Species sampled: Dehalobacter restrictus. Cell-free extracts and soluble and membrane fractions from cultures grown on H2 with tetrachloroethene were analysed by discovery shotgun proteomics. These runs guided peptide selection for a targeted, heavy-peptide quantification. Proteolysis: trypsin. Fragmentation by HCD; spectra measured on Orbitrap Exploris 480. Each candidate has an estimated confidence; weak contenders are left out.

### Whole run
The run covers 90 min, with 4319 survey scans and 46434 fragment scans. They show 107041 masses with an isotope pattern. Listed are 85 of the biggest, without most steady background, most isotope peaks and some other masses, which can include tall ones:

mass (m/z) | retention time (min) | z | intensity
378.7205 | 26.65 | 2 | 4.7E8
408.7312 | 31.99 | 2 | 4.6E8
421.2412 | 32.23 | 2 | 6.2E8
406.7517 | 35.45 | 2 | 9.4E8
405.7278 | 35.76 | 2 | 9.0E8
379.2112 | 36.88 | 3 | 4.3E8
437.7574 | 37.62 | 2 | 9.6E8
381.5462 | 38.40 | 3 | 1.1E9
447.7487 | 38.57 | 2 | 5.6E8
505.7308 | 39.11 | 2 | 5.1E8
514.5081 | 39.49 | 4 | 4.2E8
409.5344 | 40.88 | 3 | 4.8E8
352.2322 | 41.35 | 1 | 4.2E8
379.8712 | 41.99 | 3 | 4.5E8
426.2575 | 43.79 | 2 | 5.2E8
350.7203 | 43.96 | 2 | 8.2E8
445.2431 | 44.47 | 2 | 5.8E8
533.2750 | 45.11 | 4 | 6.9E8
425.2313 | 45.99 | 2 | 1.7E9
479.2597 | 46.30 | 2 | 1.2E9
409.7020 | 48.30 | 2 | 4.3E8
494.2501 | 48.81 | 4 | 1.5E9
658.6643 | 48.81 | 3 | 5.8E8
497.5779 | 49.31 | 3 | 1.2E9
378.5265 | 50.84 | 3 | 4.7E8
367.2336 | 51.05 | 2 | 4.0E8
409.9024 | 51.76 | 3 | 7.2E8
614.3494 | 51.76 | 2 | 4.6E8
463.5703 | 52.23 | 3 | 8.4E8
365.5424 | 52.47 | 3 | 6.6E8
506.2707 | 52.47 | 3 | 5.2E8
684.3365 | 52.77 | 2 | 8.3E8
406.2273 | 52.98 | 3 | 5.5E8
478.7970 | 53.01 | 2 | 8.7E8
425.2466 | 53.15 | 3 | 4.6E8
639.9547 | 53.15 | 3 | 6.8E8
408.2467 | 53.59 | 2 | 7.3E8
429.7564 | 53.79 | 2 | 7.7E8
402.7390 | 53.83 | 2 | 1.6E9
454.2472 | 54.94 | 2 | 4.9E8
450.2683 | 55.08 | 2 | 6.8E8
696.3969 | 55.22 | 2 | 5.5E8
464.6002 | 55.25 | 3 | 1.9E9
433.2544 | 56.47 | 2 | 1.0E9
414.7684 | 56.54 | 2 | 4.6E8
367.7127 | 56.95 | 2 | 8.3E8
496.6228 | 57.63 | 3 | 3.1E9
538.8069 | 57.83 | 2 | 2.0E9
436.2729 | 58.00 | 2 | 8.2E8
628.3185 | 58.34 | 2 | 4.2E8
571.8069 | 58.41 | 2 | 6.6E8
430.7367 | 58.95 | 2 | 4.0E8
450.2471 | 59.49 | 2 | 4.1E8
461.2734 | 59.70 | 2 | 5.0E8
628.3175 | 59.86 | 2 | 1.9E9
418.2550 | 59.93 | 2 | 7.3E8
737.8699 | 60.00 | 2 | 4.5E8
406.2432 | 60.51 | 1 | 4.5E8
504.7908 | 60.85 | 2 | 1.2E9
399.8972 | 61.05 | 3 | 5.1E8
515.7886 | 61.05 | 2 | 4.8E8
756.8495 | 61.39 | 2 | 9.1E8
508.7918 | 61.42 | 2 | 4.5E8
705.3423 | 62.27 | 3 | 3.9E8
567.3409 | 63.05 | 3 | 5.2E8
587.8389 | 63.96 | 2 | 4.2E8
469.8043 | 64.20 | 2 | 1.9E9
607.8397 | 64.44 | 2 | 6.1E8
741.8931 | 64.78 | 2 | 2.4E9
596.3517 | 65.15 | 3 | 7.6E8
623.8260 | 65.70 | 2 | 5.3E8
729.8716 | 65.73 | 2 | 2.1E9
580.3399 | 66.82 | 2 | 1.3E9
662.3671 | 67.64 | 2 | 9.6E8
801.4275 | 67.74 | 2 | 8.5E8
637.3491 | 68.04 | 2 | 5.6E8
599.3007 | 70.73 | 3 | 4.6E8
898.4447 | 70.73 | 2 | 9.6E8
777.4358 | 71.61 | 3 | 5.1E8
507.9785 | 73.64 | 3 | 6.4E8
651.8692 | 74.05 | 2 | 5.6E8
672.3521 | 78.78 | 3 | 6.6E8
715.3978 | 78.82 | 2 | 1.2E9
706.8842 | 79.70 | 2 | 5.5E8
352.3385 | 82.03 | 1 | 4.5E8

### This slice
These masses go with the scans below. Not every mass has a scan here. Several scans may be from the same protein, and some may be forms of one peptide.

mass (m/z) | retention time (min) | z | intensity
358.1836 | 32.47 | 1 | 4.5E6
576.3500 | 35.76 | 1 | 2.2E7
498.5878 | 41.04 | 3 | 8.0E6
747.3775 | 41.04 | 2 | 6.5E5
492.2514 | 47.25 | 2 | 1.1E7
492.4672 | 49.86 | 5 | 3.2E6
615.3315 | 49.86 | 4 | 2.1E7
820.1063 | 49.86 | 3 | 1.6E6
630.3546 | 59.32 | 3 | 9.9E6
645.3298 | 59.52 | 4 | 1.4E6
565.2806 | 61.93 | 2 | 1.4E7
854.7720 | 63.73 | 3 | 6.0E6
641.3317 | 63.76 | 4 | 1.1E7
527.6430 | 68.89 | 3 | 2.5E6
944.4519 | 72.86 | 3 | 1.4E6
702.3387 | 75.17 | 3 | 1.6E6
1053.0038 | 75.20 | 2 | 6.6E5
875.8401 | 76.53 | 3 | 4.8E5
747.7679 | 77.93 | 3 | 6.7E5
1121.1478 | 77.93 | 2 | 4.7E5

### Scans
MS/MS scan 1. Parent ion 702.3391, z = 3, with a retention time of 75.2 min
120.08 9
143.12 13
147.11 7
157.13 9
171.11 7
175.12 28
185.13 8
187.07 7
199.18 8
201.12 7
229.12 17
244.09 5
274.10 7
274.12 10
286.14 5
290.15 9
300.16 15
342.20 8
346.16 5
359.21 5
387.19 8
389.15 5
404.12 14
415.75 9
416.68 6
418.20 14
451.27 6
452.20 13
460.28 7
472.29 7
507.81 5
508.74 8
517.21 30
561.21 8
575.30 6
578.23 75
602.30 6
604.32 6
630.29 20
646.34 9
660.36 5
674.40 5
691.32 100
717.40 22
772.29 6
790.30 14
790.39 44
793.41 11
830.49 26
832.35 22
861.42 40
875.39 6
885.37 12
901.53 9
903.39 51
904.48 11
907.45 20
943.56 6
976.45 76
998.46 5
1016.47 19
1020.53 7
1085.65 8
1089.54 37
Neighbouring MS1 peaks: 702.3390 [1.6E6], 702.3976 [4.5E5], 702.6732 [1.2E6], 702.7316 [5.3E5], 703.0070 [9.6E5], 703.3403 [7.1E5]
Ion assignments:
y1 +R: 175.12
y2 +D: 290.15
y3 +Q: 418.20
y4 +C[Carbamidomethyl]: 578.23
y5 +L: 691.32
y5++: 346.16
y6 +V: 790.39
y7 +A: 861.42
y8 +D: 976.45
y9 +L: 1089.54
b2 +IC[Carbamidomethyl]: 274.12
b3 +D: 389.15
b4 +Q: 517.21
b5 +I: 630.29
b7 +SD: 832.35
b8 +A: 903.39
b9 +I: 1016.47
y4-NH3: 561.21
y6-NH3++: 387.19
b8-H2O: 885.37
b9-H2O: 998.46
a5: 602.30
a8: 875.39
int(AV-CO): 143.12
int(AI-CO): 157.13
int(AV): 171.11
int(AI): 185.13
int(DA): 187.07
int(IS): 201.12
int(LD): 229.12
int(DQ): 244.09
int(SDA): 274.10
int(DAV): 286.14
int(DAI): 300.16
int(ILD): 342.20
int(C[Carbamidomethyl]DQ): 404.12
Likeliest peptide: IC[Carbamidomethyl]DQISDAILDAVLC[Carbamidomethyl]QDR, 99%
Source protein: S-adenosylmethionine synthase (metK, A0A857DKX2)
Probably mixed in: IPAHQVAILAALNFADELAK [z=3] - y1 147.11, y4 460.28, y5 575.30, y6 646.34, b7 717.40, y7 793.41, b8 830.49, y8 907.45, y9 1020.53, b11 1085.65

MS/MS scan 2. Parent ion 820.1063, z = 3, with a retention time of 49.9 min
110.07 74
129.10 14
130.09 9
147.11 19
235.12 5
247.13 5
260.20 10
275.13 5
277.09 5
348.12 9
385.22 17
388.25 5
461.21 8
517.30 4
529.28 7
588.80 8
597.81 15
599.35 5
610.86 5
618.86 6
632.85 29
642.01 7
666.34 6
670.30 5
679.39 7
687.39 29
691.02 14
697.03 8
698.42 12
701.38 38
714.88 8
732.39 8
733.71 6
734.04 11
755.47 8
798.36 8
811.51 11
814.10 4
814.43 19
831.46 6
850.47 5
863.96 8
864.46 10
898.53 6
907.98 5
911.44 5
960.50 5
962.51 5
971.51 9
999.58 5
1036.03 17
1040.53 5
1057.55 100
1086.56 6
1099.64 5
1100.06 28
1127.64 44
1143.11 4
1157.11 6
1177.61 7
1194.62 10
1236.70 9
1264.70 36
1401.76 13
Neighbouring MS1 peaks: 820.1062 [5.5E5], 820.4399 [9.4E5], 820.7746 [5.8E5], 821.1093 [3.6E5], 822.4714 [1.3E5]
Ion assignments:
y1 +K: 147.11
y2 +I: 260.20
y3 +Q: 388.25
y4 +E: 517.30
y6 +SQ: 732.39
y7 +V: 831.46
y8 +E: 960.50
y9 +P: 1057.55
y9++: 529.28
y10 +H: 1194.62
y10++: 597.81
y11++ +H: 666.34
b3 +RID: 385.22
b5 +TI: 599.35
b6 +V: 698.42
b7 +I: 811.51
b8 +S: 898.53
b9 +T: 999.58
b10 +Q: 1127.64
b11 +H: 1264.70
b11++: 632.85
b12 +H: 1401.76
b12++: 701.38
b14++ +PE: 814.43
b15++ +V: 863.96
b17++ +SQ: 971.51
b18++ +E: 1036.03
b19++ +Q: 1100.06
y1-H2O: 129.10
y1-NH3: 130.09
y9-NH3: 1040.53
y10-H2O++: 588.80
b17-H2O++: 962.51
a10: 1099.64
a11: 1236.70
parent-H2O+++: 814.10
int(HP): 235.12
int(HH-CO): 247.13
int(HH): 275.13
int(PEVSQE): 670.30
Imm-H: 110.07
b15++ isotope: 864.46
Likeliest peptide: RIDTIVISTQHHPEVSQEQIK, 99%
Source protein: S-adenosylmethionine synthase (metK, A0A857DKX2)

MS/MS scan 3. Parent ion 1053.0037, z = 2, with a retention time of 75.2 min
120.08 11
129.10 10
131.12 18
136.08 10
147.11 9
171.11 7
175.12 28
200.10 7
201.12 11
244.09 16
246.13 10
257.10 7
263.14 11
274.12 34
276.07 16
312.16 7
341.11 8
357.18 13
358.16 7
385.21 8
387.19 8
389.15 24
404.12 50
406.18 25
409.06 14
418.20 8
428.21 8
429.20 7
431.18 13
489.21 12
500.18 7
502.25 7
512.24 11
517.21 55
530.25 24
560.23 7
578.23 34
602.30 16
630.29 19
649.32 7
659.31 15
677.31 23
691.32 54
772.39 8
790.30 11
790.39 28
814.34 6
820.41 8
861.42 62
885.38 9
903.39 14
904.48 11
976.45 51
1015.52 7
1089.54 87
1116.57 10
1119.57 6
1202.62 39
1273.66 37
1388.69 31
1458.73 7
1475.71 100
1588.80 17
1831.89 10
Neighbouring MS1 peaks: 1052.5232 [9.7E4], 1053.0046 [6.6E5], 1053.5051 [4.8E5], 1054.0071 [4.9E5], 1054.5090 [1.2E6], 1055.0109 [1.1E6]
The same neutral mass as scan 1, in a different charge state and at about the same time. Shared peaks include scan 1's y1, y3, y4, y5, y6, y7, y8 and y9.
Ion assignments:
y1 +R: 175.12
y3 +QD: 418.20
y4 +C[Carbamidomethyl]: 578.23
y5 +L: 691.32
y6 +V: 790.39
y7 +A: 861.42
y8 +D: 976.45
y9 +L: 1089.54
y10 +I: 1202.62
y11 +A: 1273.66
y12 +D: 1388.69
y13 +S: 1475.71
y14 +I: 1588.80
y16 +DQ: 1831.89
b2 +IC[Carbamidomethyl]: 274.12
b3 +D: 389.15
b4 +Q: 517.21
b5 +I: 630.29
b8 +SDA: 903.39
b4-NH3: 500.18
b7-H2O: 814.34
b8-H2O: 885.38
a2: 246.13
a5: 602.30
int(AV): 171.11
int(IS): 201.12
int(DQ): 244.09
int(C[Carbamidomethyl]D): 276.07
int(DQI): 357.18
int(ISDA): 387.19
int(C[Carbamidomethyl]DQ): 404.12
Likeliest peptide: IC[Carbamidomethyl]DQISDAILDAVLC[Carbamidomethyl]QDR, 99%
Source protein: S-adenosylmethionine synthase (metK, A0A857DKX2)

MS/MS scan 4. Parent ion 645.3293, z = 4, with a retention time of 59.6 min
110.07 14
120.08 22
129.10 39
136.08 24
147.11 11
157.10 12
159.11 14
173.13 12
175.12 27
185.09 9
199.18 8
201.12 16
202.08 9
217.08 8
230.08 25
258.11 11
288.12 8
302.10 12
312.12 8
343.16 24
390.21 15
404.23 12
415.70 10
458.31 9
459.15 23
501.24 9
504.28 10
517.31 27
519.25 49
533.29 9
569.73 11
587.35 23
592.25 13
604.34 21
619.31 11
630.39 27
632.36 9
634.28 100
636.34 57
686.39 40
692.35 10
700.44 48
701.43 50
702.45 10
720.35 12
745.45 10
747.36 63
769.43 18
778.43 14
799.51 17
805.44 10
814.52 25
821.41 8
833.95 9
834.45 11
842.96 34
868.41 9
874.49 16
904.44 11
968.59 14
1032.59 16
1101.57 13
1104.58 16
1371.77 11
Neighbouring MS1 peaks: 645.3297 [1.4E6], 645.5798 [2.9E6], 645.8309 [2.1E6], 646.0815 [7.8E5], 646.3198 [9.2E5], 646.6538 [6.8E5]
Ion assignments:
y1 +R: 175.12
y3 +NT: 390.21
y4 +E: 519.25
y5 +D: 634.28
y6 +L: 747.36
b2 +ND: 230.08
b3 +L: 343.16
b7: 821.41
b12: 1371.77
b12++: 686.39
b14++ +PS: 778.43
b15++ +E: 842.96
y4-H2O: 501.24
b14-H2O++: 769.43
b15-H2O++: 833.95
b15-NH3++: 834.45
a2: 202.08
Imm-H: 110.07
Likeliest peptide: NDLLEHVVRPVVPSEM[Oxidation]LDENTR, 99%
Source protein: S-adenosylmethionine synthase (metK, A0A857DKX2)
Probably mixed in: QEAM[Oxidation]LAILTGAR [z=2] - b2 258.11, y4 404.23, y5 517.31, y6 630.39, y7 701.43, y8 814.52, y10 1032.59

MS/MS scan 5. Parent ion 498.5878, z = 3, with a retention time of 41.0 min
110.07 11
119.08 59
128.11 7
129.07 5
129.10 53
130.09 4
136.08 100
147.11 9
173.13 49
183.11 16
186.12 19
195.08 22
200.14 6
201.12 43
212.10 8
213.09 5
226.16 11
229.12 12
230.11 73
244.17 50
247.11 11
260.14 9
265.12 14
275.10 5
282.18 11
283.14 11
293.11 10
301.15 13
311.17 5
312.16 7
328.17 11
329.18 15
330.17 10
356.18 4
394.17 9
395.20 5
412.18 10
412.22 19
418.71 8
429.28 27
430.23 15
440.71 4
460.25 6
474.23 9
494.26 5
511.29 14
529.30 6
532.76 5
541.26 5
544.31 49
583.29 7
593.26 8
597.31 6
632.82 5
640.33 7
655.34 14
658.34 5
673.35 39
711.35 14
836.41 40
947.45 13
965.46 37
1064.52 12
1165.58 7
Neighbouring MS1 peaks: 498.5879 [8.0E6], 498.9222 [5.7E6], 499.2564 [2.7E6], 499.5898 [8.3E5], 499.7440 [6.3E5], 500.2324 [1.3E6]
Ion assignments:
y1 +K: 147.11
y2 +P: 244.17
y4 +GK: 429.28
y5 +D: 544.31
y6 +E: 673.35
y7 +Y: 836.41
y7++: 418.71
y8 +E: 965.46
y9 +V: 1064.52
y9++: 532.76
y10 +T: 1165.58
y10++: 583.29
y11++ +V: 632.82
b2 +TQ: 230.11
b3 +V: 329.18
b4 +T: 430.23
b5 +V: 529.30
b6 +E: 658.34
y1-H2O: 129.10
y1-NH3: 130.09
y2-H2O: 226.16
y6-H2O: 655.34
y6-H2O++: 328.17
y8-H2O: 947.45
y8-H2O++: 474.23
b2-H2O: 212.10
b2-NH3: 213.09
b3-H2O: 311.17
b3-NH3: 312.16
b4-H2O: 412.22
b5-H2O: 511.29
b6-H2O: 640.33
int(VT-CO): 173.13
int(VT-H2O): 183.11
int(GK): 186.12
int(VT): 201.12
int(VE): 229.12
int(EY-CO): 265.12
int(EY-H2O): 275.10
int(EY): 293.11
int(DGK): 301.15
int(TVE): 330.17
Imm-Y: 136.08
Likeliest peptide: TQVTVEYEDGKPK, 99%
Source protein: S-adenosylmethionine synthase (metK, A0A857DKX2)

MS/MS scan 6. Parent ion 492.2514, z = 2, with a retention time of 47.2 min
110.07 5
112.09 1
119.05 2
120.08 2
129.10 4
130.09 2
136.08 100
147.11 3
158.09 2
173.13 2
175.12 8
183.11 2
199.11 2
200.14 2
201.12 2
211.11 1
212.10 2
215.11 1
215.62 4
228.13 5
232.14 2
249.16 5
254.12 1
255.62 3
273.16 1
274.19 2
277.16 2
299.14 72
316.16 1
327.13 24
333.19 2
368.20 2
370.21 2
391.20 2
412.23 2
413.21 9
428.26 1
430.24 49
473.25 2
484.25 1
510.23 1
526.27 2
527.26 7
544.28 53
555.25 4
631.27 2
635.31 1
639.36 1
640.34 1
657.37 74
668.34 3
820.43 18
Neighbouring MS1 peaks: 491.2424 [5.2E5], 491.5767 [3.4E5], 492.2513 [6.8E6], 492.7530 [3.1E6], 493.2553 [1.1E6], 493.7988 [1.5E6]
Ion assignments:
y1 +R: 175.12
y2 +G: 232.14
y3 +T: 333.19
y4 +P: 430.24
y4++: 215.62
y5 +N: 544.28
y6 +I: 657.37
y7 +Y: 820.43
b2 +YY: 327.13
y1-NH3: 158.09
y2-NH3: 215.11
y3-NH3: 316.16
y4-H2O: 412.23
y4-NH3: 413.21
y5-H2O: 526.27
y5-NH3: 527.26
y6-H2O: 639.36
y6-NH3: 640.34
a2: 299.14
int(PT): 199.11
int(IN-CO): 200.14
int(NP): 212.10
int(IN): 228.13
int(YI-CO): 249.16
int(YI): 277.16
int(YIN): 391.20
Imm-R-NH3: 112.09
Imm-Y: 136.08
Likeliest peptide: YYINPTGR, 99%
Source protein: S-adenosylmethionine synthase (metK, A0A857DKX2)

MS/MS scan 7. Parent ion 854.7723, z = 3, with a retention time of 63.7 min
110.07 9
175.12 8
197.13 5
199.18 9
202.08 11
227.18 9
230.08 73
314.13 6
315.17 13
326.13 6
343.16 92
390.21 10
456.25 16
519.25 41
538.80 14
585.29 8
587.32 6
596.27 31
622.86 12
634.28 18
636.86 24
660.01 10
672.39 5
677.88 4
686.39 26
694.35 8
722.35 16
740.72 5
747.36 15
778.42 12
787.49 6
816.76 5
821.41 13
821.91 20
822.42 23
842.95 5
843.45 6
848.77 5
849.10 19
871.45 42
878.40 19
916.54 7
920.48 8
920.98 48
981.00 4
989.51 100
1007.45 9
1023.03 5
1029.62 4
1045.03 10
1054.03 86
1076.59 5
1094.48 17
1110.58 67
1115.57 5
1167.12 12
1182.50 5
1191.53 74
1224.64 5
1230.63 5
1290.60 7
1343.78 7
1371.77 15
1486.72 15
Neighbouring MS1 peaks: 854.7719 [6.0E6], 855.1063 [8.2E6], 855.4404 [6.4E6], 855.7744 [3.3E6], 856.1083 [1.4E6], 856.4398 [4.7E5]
Relative to scan 4, this peptide measures about 15.99 Da lighter. The peaks in common include that scan's b12, b12++, b15++, y1, y3, y4, y5 and y6.
Ion assignments:
y1 +R: 175.12
y3 +NT: 390.21
y4 +E: 519.25
y5 +D: 634.28
y6 +L: 747.36
y7 +M: 878.40
y8 +E: 1007.45
y9 +S: 1094.48
y10 +P: 1191.53
y10++: 596.27
y11 +V: 1290.60
y13 +PV: 1486.72
y14++ +R: 821.91
y15++ +V: 871.45
y16++ +V: 920.98
y17++ +H: 989.51
y18++ +E: 1054.03
y19++ +L: 1110.58
y19+++: 740.72
y20++ +L: 1167.12
y20+++: 778.42
y21++ +D: 1224.64
y21+++: 816.76
b2 +ND: 230.08
b3 +L: 343.16
b4 +L: 456.25
b5 +E: 585.29
b6 +H: 722.35
b7 +V: 821.41
b8 +V: 920.48
b9 +R: 1076.59
b9++: 538.80
b10++ +P: 587.32
b11++ +V: 636.86
b12 +V: 1371.77
b12++: 686.39
b15++ +PSE: 842.95
y17-NH3++: 981.00
y18-H2O++: 1045.03
b3-NH3: 326.13
b12-NH3++: 677.88
a2: 202.08
a3: 315.17
a6: 694.35
a12: 1343.78
parent-H2O+++: 848.77
parent-NH3+++: 849.10
int(PV): 197.13
int(LL-CO): 199.18
int(LL): 227.18
int(PSE): 314.13
Imm-H: 110.07
y14++ isotope: 822.42
b15++ isotope: 843.45
Likeliest peptide: NDLLEHVVRPVVPSEMLDENTR, 99%
Source protein: S-adenosylmethionine synthase (metK, A0A857DKX2)

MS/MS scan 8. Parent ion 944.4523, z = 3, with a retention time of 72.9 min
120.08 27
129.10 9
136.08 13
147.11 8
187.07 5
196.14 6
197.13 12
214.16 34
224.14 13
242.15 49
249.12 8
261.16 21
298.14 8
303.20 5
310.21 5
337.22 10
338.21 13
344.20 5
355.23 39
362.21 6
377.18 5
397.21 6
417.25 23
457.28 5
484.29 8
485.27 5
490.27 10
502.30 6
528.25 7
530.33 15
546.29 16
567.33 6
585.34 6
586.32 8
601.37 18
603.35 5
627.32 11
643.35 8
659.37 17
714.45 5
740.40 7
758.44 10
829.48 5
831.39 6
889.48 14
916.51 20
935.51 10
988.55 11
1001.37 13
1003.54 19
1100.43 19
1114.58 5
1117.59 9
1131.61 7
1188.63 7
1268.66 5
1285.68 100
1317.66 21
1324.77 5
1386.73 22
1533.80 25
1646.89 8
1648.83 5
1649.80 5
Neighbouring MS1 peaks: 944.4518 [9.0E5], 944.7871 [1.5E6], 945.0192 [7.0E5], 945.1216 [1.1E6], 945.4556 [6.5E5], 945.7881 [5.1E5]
Ion assignments:
y1 +K: 147.11
y2 +N: 261.16
y4 +GV: 417.25
y5 +L: 530.33
y6 +A: 601.37
y7 +I: 714.45
y8 +D: 829.48
y9 +S: 916.51
y10 +S: 1003.54
y11 +Q: 1131.61
y13 +GE: 1317.66
b9: 1001.37
b10 +V: 1100.43
y1-H2O: 129.10
y11-NH3: 1114.58
int(ALG): 242.15
int(IALG): 355.23
Imm-F: 120.08
Imm-Y: 136.08
Likeliest peptide: YGFDADTC[Carbamidomethyl]AVLTSIGEQSSDIALGVNK, 99%
Source protein: S-adenosylmethionine synthase (metK, A0A857DKX2)

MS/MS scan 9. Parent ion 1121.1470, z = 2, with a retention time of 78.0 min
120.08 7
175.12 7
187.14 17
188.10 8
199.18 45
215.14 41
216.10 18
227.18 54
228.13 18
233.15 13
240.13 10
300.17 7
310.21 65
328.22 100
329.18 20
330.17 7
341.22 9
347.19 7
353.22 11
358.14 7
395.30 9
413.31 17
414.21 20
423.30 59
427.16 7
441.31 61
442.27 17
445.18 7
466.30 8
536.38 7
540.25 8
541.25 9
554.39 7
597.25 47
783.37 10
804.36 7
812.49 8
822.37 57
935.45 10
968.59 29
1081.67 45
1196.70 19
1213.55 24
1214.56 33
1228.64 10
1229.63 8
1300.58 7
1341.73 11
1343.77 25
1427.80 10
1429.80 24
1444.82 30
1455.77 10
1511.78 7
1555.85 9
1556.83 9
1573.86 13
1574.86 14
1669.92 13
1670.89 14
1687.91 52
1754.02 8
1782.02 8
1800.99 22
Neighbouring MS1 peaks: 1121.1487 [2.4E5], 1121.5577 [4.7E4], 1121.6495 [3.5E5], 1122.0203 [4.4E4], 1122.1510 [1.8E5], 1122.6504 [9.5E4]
Ion assignments:
y2 +TL: 233.15
y3 +N: 347.19
y8: 812.49
y9 +R: 968.59
y10 +L: 1081.67
y11 +D: 1196.70
y12 +F: 1343.77
y13 +T: 1444.82
y14 +E: 1573.86
y15 +N: 1687.91
y16 +I: 1800.99
b2 +II: 227.18
b3 +T: 328.22
b4 +L: 441.31
b5 +I: 554.39
b12: 1429.80
b16: 1782.02
y2-H2O: 215.14
y3-H2O: 329.18
y3-NH3: 330.17
y4-H2O: 442.27
y13-NH3: 1427.80
y14-H2O: 1555.85
y14-NH3: 1556.83
b3-H2O: 310.21
b4-H2O: 423.30
b5-H2O: 536.38
a2: 199.18
a4: 413.31
a16: 1754.02
int(NT-CO): 188.10
int(NT): 216.10
int(IN): 228.13
int(PAA): 240.13
int(LIN): 341.22
int(PAAI): 353.22
int(PAAII): 466.30
Imm-F: 120.08
y14 isotope: 1574.86
Likeliest peptide: IITLINETFDLRPAAIINTL, 99%
Source protein: S-adenosylmethionine synthase (metK, A0A857DKX2)

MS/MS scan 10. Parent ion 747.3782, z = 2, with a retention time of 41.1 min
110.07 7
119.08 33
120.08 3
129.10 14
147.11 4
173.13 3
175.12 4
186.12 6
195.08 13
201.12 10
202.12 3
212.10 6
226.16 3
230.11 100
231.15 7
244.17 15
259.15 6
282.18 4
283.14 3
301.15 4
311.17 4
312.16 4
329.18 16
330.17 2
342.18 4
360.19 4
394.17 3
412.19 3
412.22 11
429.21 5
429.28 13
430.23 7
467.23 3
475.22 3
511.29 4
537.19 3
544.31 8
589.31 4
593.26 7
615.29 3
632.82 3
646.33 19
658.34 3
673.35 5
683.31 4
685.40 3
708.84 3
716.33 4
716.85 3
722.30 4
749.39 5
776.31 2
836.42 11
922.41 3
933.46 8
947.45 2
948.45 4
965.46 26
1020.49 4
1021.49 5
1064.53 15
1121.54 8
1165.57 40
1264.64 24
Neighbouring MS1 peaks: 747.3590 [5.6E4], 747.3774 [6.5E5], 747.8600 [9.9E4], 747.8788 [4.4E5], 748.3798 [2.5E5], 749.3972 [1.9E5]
Same neutral mass as scan 5, at another charge and at about the same time. Shared peaks include scan 5's y4, y5, y6, y7, y8, y9, y10 and y11++.
Ion assignments:
y1 +K: 147.11
y2 +P: 244.17
y4 +GK: 429.28
y5 +D: 544.31
y6 +E: 673.35
y7 +Y: 836.42
y8 +E: 965.46
y9 +V: 1064.53
y10 +T: 1165.57
y11 +V: 1264.64
y11++: 632.82
b2 +TQ: 230.11
b3 +V: 329.18
b4 +T: 430.23
b6 +VE: 658.34
y1-H2O: 129.10
y2-H2O: 226.16
y8-H2O: 947.45
b2-H2O: 212.10
b3-H2O: 311.17
b3-NH3: 312.16
b4-H2O: 412.22
b5-H2O: 511.29
a2: 202.12
int(VT-CO): 173.13
int(GK): 186.12
int(VT): 201.12
int(DGK): 301.15
int(TVE): 330.17
int(EYED): 537.19
Likeliest peptide: TQVTVEYEDGKPK, 99%
Source protein: S-adenosylmethionine synthase (metK, A0A857DKX2)

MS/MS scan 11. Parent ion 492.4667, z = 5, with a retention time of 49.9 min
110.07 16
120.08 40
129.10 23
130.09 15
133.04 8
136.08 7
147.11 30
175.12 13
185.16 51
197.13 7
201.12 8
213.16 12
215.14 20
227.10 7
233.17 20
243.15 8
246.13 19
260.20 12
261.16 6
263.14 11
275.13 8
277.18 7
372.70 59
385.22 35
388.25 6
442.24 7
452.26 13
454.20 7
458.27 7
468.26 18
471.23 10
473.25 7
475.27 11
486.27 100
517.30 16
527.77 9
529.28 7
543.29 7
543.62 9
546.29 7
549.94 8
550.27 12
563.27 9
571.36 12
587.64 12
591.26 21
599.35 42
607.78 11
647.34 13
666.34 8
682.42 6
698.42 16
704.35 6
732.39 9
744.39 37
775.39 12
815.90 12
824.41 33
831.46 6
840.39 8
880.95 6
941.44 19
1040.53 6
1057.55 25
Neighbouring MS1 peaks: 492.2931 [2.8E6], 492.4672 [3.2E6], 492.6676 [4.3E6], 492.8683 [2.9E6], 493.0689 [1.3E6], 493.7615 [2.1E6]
The same neutral mass as scan 2, at another charge and at about the same time. Recurring here: that scan's y2, y3, y4, y6, y7, y9, y9++ and y11++.
Ion assignments:
y1 +K: 147.11
y2 +I: 260.20
y3 +Q: 388.25
y4 +E: 517.30
y6 +SQ: 732.39
y7 +V: 831.46
y9 +PE: 1057.55
y9++: 529.28
y11++ +HH: 666.34
y14++ +STQ: 824.41
y14+++: 549.94
y15++ +I: 880.95
y15+++: 587.64
b3 +RID: 385.22
b4 +T: 486.27
b5 +I: 599.35
b6 +V: 698.42
b14+++: 543.29
y1-H2O: 129.10
y1-NH3: 130.09
y9-NH3: 1040.53
y14-NH3++: 815.90
b4-H2O: 468.26
a4: 458.27
a5: 571.36
int(IV-CO): 185.16
int(TI-H2O): 197.13
int(IS): 201.12
int(IV): 213.16
int(TI): 215.14
int(PE): 227.10
int(HH): 275.13
int(STQH): 454.20
Imm-H: 110.07
b14+++ isotope: 543.62
y14+++ isotope: 550.27
Likeliest peptide: RIDTIVISTQHHPEVSQEQIK, 99%
Source protein: S-adenosylmethionine synthase (metK, A0A857DKX2)

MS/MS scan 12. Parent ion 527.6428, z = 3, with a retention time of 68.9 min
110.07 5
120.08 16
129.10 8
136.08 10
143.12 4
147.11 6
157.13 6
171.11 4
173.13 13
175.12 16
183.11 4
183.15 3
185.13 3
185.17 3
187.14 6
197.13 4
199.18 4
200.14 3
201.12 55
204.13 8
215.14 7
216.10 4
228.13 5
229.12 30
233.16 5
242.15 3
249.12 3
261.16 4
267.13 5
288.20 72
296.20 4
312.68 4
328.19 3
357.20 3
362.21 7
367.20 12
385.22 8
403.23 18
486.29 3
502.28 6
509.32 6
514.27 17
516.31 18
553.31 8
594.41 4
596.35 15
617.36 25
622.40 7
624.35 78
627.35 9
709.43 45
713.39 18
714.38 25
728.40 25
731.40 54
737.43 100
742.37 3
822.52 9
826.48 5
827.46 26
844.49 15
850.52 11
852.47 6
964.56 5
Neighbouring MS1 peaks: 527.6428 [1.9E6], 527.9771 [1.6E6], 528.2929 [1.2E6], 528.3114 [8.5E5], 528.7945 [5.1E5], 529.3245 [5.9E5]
Ion assignments:
y1 +R: 175.12
y2 +L: 288.20
y3 +D: 403.23
y4 +L: 516.31
y5 +T: 617.36
y6 +N: 731.40
y7 +I: 844.49
b2 +DL: 229.12
b3 +R: 385.22
b5 +PA: 553.31
b6 +A: 624.35
b6++: 312.68
b7 +I: 737.43
b8 +I: 850.52
b9 +N: 964.56
y6-H2O: 713.39
y6-NH3: 714.38
y6-H2O++: 357.20
y7-H2O: 826.48
y7-NH3: 827.46
a2: 201.12
a6: 596.35
a7: 709.43
a8: 822.52
int(AI-CO): 157.13
int(AI): 185.13
int(TL-CO): 187.14
int(TL-H2O): 197.13
int(IN-CO): 200.14
int(TL): 215.14
int(NT): 216.10
int(IN): 228.13
Likeliest peptide: DLRPAAIINTLDLR, 99%
Source protein: S-adenosylmethionine synthase (metK, A0A857DKX2)

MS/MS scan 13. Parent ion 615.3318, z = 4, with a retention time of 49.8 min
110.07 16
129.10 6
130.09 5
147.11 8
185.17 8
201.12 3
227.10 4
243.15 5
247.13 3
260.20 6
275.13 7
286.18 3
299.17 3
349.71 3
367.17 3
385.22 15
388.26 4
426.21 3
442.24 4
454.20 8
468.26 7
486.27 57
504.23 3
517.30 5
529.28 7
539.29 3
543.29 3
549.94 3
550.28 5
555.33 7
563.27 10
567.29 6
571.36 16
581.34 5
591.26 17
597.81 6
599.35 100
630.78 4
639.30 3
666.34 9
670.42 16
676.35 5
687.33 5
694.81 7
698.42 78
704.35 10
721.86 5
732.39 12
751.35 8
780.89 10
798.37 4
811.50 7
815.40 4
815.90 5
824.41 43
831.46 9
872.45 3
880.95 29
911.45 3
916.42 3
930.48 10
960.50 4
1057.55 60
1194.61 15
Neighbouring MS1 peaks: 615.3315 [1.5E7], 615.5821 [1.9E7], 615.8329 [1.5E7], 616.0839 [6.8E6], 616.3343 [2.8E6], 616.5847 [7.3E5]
Same neutral mass as scan 11, in a different charge state and at about the same time. The peaks in common include scan 11's y6, y7, y9, y9++, y11++, y14++, y14+++ and y15++.
Ion assignments:
y1 +K: 147.11
y2 +I: 260.20
y3 +Q: 388.26
y4 +E: 517.30
y6 +SQ: 732.39
y7 +V: 831.46
y8 +E: 960.50
y9 +P: 1057.55
y9++: 529.28
y10 +H: 1194.61
y10++: 597.81
y11++ +H: 666.34
y13++ +TQ: 780.89
y14++ +S: 824.41
y14+++: 549.94
y15++ +I: 880.95
y16++ +V: 930.48
b3 +RID: 385.22
b4 +T: 486.27
b5 +I: 599.35
b6 +V: 698.42
b6++: 349.71
b7 +I: 811.50
b14+++: 543.29
y1-H2O: 129.10
y1-NH3: 130.09
y12-NH3++: 721.86
y14-H2O++: 815.40
y14-NH3++: 815.90
b4-H2O: 468.26
b5-H2O: 581.34
a5: 571.36
a6: 670.42
int(IS): 201.12
int(PE): 227.10
int(HH-CO): 247.13
int(HH): 275.13
int(TQH): 367.17
int(STQH): 454.20
int(TQHH): 504.23
Imm-H: 110.07
y14+++ isotope: 550.28
Likeliest peptide: RIDTIVISTQHHPEVSQEQIK, 99%
Source protein: S-adenosylmethionine synthase (metK, A0A857DKX2)

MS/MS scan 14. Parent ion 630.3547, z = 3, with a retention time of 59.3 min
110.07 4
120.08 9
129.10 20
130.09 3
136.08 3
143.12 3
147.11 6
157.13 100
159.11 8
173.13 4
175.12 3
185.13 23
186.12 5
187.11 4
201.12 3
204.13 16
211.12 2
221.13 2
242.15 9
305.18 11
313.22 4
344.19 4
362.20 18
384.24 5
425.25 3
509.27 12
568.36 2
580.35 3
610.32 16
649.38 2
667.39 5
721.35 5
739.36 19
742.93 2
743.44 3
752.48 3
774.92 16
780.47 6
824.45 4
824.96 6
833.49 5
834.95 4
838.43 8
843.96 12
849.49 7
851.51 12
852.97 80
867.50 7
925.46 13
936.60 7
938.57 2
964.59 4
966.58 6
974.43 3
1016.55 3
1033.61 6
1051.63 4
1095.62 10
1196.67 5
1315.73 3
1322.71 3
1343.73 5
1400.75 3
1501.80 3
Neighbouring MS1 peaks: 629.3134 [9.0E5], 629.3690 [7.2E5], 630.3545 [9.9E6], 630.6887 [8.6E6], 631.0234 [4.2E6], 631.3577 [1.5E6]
Ion assignments:
y1 +K: 147.11
y2 +G: 204.13
y3 +T: 305.18
y4 +G: 362.20
y5 +F: 509.27
y6 +T: 610.32
y7 +E: 739.36
y8 +V: 838.43
y9 +S: 925.46
y15++: 774.92
y17++ +GV: 852.97
b2 +AI: 185.13
b3 +G: 242.15
b6 +VAR: 568.36
b9 +PVS: 851.51
b10 +I: 964.59
b11 +S: 1051.63
y1-H2O: 129.10
y1-NH3: 130.09
y2-H2O: 186.12
y2-NH3: 187.11
y4-H2O: 344.19
y7-H2O: 721.35
y17-H2O++: 843.96
b9-H2O: 833.49
b11-H2O: 1033.61
b17-NH3++: 834.95
a2: 157.13
a10: 936.60
int(SI-CO): 173.13
int(SI): 201.12
int(GVAR): 384.24
Imm-F: 120.08
Likeliest peptide: AIGVARPVSISVETFGTGK, 99%
Source protein: S-adenosylmethionine synthase (metK, A0A857DKX2)

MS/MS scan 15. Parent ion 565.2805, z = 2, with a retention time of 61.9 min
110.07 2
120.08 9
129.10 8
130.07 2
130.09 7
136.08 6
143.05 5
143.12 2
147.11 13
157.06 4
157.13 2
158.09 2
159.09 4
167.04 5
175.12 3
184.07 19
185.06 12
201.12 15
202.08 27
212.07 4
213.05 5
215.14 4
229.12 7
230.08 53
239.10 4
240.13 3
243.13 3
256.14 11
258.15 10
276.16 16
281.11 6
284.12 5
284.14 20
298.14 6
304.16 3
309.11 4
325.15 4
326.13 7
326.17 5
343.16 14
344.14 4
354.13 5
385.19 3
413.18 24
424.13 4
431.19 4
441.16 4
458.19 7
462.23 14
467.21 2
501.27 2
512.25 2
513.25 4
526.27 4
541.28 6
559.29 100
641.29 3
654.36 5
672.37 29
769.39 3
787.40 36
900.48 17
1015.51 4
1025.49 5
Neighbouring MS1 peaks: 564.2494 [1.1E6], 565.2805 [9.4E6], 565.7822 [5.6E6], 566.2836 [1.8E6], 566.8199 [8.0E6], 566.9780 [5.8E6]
Ion assignments:
y1 +K: 147.11
y2 +E: 276.16
y3 +W: 462.23
y4 +P: 559.29
y5 +L: 672.37
y6 +D: 787.40
y7 +L: 900.48
y8 +D: 1015.51
b2 +ND: 230.08
b3 +L: 343.16
b4 +D: 458.19
y1-H2O: 129.10
y1-NH3: 130.09
y2-H2O: 258.15
y4-H2O: 541.28
y5-H2O: 654.36
y6-H2O: 769.39
b2-H2O: 212.07
b2-NH3: 213.05
b3-H2O: 325.15
b3-NH3: 326.13
b4-NH3: 441.16
a2: 202.08
int(DL-CO): 201.12
int(DL): 229.12
int(PW-CO): 256.14
int(PW): 284.14
int(DLP): 326.17
int(DLD): 344.14
int(PWE): 413.18
int(DLPW): 512.25
int(LPWE): 526.27
Imm-W: 159.09
Likeliest peptide: NDLDLPWEK, 99%
Source protein: S-adenosylmethionine synthase (metK, A0A857DKX2)

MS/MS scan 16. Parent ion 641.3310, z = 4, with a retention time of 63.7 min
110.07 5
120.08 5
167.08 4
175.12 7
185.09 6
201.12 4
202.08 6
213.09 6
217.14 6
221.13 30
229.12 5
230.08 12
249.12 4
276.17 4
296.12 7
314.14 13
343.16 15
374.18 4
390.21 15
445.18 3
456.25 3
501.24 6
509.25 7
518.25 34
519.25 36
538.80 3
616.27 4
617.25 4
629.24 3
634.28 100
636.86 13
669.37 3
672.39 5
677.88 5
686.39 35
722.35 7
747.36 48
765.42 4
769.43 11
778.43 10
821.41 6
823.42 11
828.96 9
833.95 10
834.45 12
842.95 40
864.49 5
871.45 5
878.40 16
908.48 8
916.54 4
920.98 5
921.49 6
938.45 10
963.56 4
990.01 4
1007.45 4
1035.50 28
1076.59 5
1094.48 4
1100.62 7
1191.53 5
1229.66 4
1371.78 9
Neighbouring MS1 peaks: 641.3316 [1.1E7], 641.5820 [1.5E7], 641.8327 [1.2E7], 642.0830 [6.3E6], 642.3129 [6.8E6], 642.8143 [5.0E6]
Same neutral mass as scan 7, at another charge and at about the same time. Shared peaks include that scan's y5, y6, y7, y8, y9, y10, y15++ and y16++.
Ion assignments:
y1 +R: 175.12
y2 +T: 276.17
y3 +N: 390.21
y4 +E: 519.25
y5 +D: 634.28
y6 +L: 747.36
y6++: 374.18
y7 +M: 878.40
y8 +E: 1007.45
y9 +S: 1094.48
y10 +P: 1191.53
y15++: 871.45
y16++ +V: 920.98
b2 +ND: 230.08
b3 +L: 343.16
b4 +L: 456.25
b6 +EH: 722.35
b7 +V: 821.41
b9 +VR: 1076.59
b9++: 538.80
b11++ +PV: 636.86
b12 +V: 1371.78
b12++: 686.39
b14++ +PS: 778.43
b15++ +E: 842.95
b16++ +M: 908.48
y4-H2O: 501.24
y5-H2O: 616.27
y5-NH3: 617.25
b12-NH3++: 677.88
b14-H2O++: 769.43
b15-H2O++: 833.95
b15-NH3++: 834.45
a2: 202.08
int(PS-H2O): 167.08
int(PS): 185.09
int(DL-CO): 201.12
int(DL): 229.12
int(PSE-H2O): 296.12
int(PSE): 314.14
int(PSEM): 445.18
Imm-H: 110.07
y16++ isotope: 921.49
Likeliest peptide: NDLLEHVVRPVVPSEMLDENTR, 99%
Source protein: S-adenosylmethionine synthase (metK, A0A857DKX2)

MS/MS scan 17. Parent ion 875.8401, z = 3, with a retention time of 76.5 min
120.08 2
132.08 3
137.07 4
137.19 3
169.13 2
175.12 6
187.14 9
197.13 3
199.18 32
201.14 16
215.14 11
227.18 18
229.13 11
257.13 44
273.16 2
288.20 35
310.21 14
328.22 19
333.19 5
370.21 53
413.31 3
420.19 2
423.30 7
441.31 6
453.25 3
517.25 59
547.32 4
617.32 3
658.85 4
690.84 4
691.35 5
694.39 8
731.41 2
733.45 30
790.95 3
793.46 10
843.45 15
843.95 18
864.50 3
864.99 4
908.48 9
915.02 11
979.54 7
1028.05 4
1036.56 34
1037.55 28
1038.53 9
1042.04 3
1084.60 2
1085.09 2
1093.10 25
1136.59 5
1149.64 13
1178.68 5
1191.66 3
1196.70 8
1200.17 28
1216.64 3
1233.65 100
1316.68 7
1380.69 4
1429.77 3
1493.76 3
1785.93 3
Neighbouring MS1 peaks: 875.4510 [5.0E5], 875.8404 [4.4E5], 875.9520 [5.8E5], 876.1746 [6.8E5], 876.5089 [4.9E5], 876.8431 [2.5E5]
Against scan 9, this peptide measures about 384.22 Da heavier. Shared peaks include that scan's b2, b3 and b4. Shifted by that mass: that scan's y3 to 731.41 (y6 here), y8 to 1196.70 (y11 here).
Ion assignments:
y1 +R: 175.12
y2 +L: 288.20
y6: 731.41
y11: 1196.70
y13++ +LR: 733.45
y14++ +D: 790.95
y15++ +F: 864.50
y16++ +T: 915.02
y17++ +E: 979.54
y18++ +N: 1036.56
y19++ +I: 1093.10
y20++ +L: 1149.64
y21++ +T: 1200.17
b2 +II: 227.18
b3 +T: 328.22
b4 +L: 441.31
y11-H2O: 1178.68
y18-NH3++: 1028.05
y21-NH3++: 1191.66
b3-H2O: 310.21
b4-H2O: 423.30
a2: 199.18
a4: 413.31
Imm-F: 120.08
y15++ isotope: 864.99
Likeliest peptide: IITLINETFDLRPAAIINTLDLR, 99%
Source protein: S-adenosylmethionine synthase (metK, A0A857DKX2)

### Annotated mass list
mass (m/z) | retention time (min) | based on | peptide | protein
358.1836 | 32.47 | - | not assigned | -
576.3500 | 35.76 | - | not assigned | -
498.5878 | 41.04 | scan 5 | TQVTVEYEDGKPK | metK
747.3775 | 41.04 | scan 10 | TQVTVEYEDGKPK | metK
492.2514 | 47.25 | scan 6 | YYINPTGR | metK
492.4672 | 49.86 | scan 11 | RIDTIVISTQHHPEVSQEQIK | metK
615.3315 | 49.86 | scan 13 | RIDTIVISTQHHPEVSQEQIK | metK
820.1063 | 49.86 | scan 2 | RIDTIVISTQHHPEVSQEQIK | metK
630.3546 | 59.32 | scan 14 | AIGVARPVSISVETFGTGK | metK
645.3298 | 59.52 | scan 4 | NDLLEHVVRPVVPSEM[Oxidation]LDENTR | metK
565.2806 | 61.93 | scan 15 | NDLDLPWEK | metK
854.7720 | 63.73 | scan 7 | NDLLEHVVRPVVPSEMLDENTR | metK
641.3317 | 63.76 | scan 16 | NDLLEHVVRPVVPSEMLDENTR | metK
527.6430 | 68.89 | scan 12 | DLRPAAIINTLDLR | metK
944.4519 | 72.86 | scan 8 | YGFDADTC[Carbamidomethyl]AVLTSIGEQSSDIALGVNK | metK
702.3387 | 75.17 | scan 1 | IC[Carbamidomethyl]DQISDAILDAVLC[Carbamidomethyl]QDR | metK
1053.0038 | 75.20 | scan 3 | IC[Carbamidomethyl]DQISDAILDAVLC[Carbamidomethyl]QDR | metK
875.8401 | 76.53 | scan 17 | IITLINETFDLRPAAIINTLDLR | metK
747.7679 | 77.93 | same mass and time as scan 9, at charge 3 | IITLINETFDLRPAAIINTL | metK
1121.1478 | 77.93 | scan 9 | IITLINETFDLRPAAIINTL | metK

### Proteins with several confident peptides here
- Scans 1, 2, 3, 4, 5, 6, 7, 8, 9, 10, 11, 12, 13, 14, 15, 16 and 17: 11 peptides of S-adenosylmethionine synthase (metK, A0A857DKX2). These scans cover residues 19-36, 83-109, 175-238, 310-328, 334-356 and 372-380 of its 393 residues.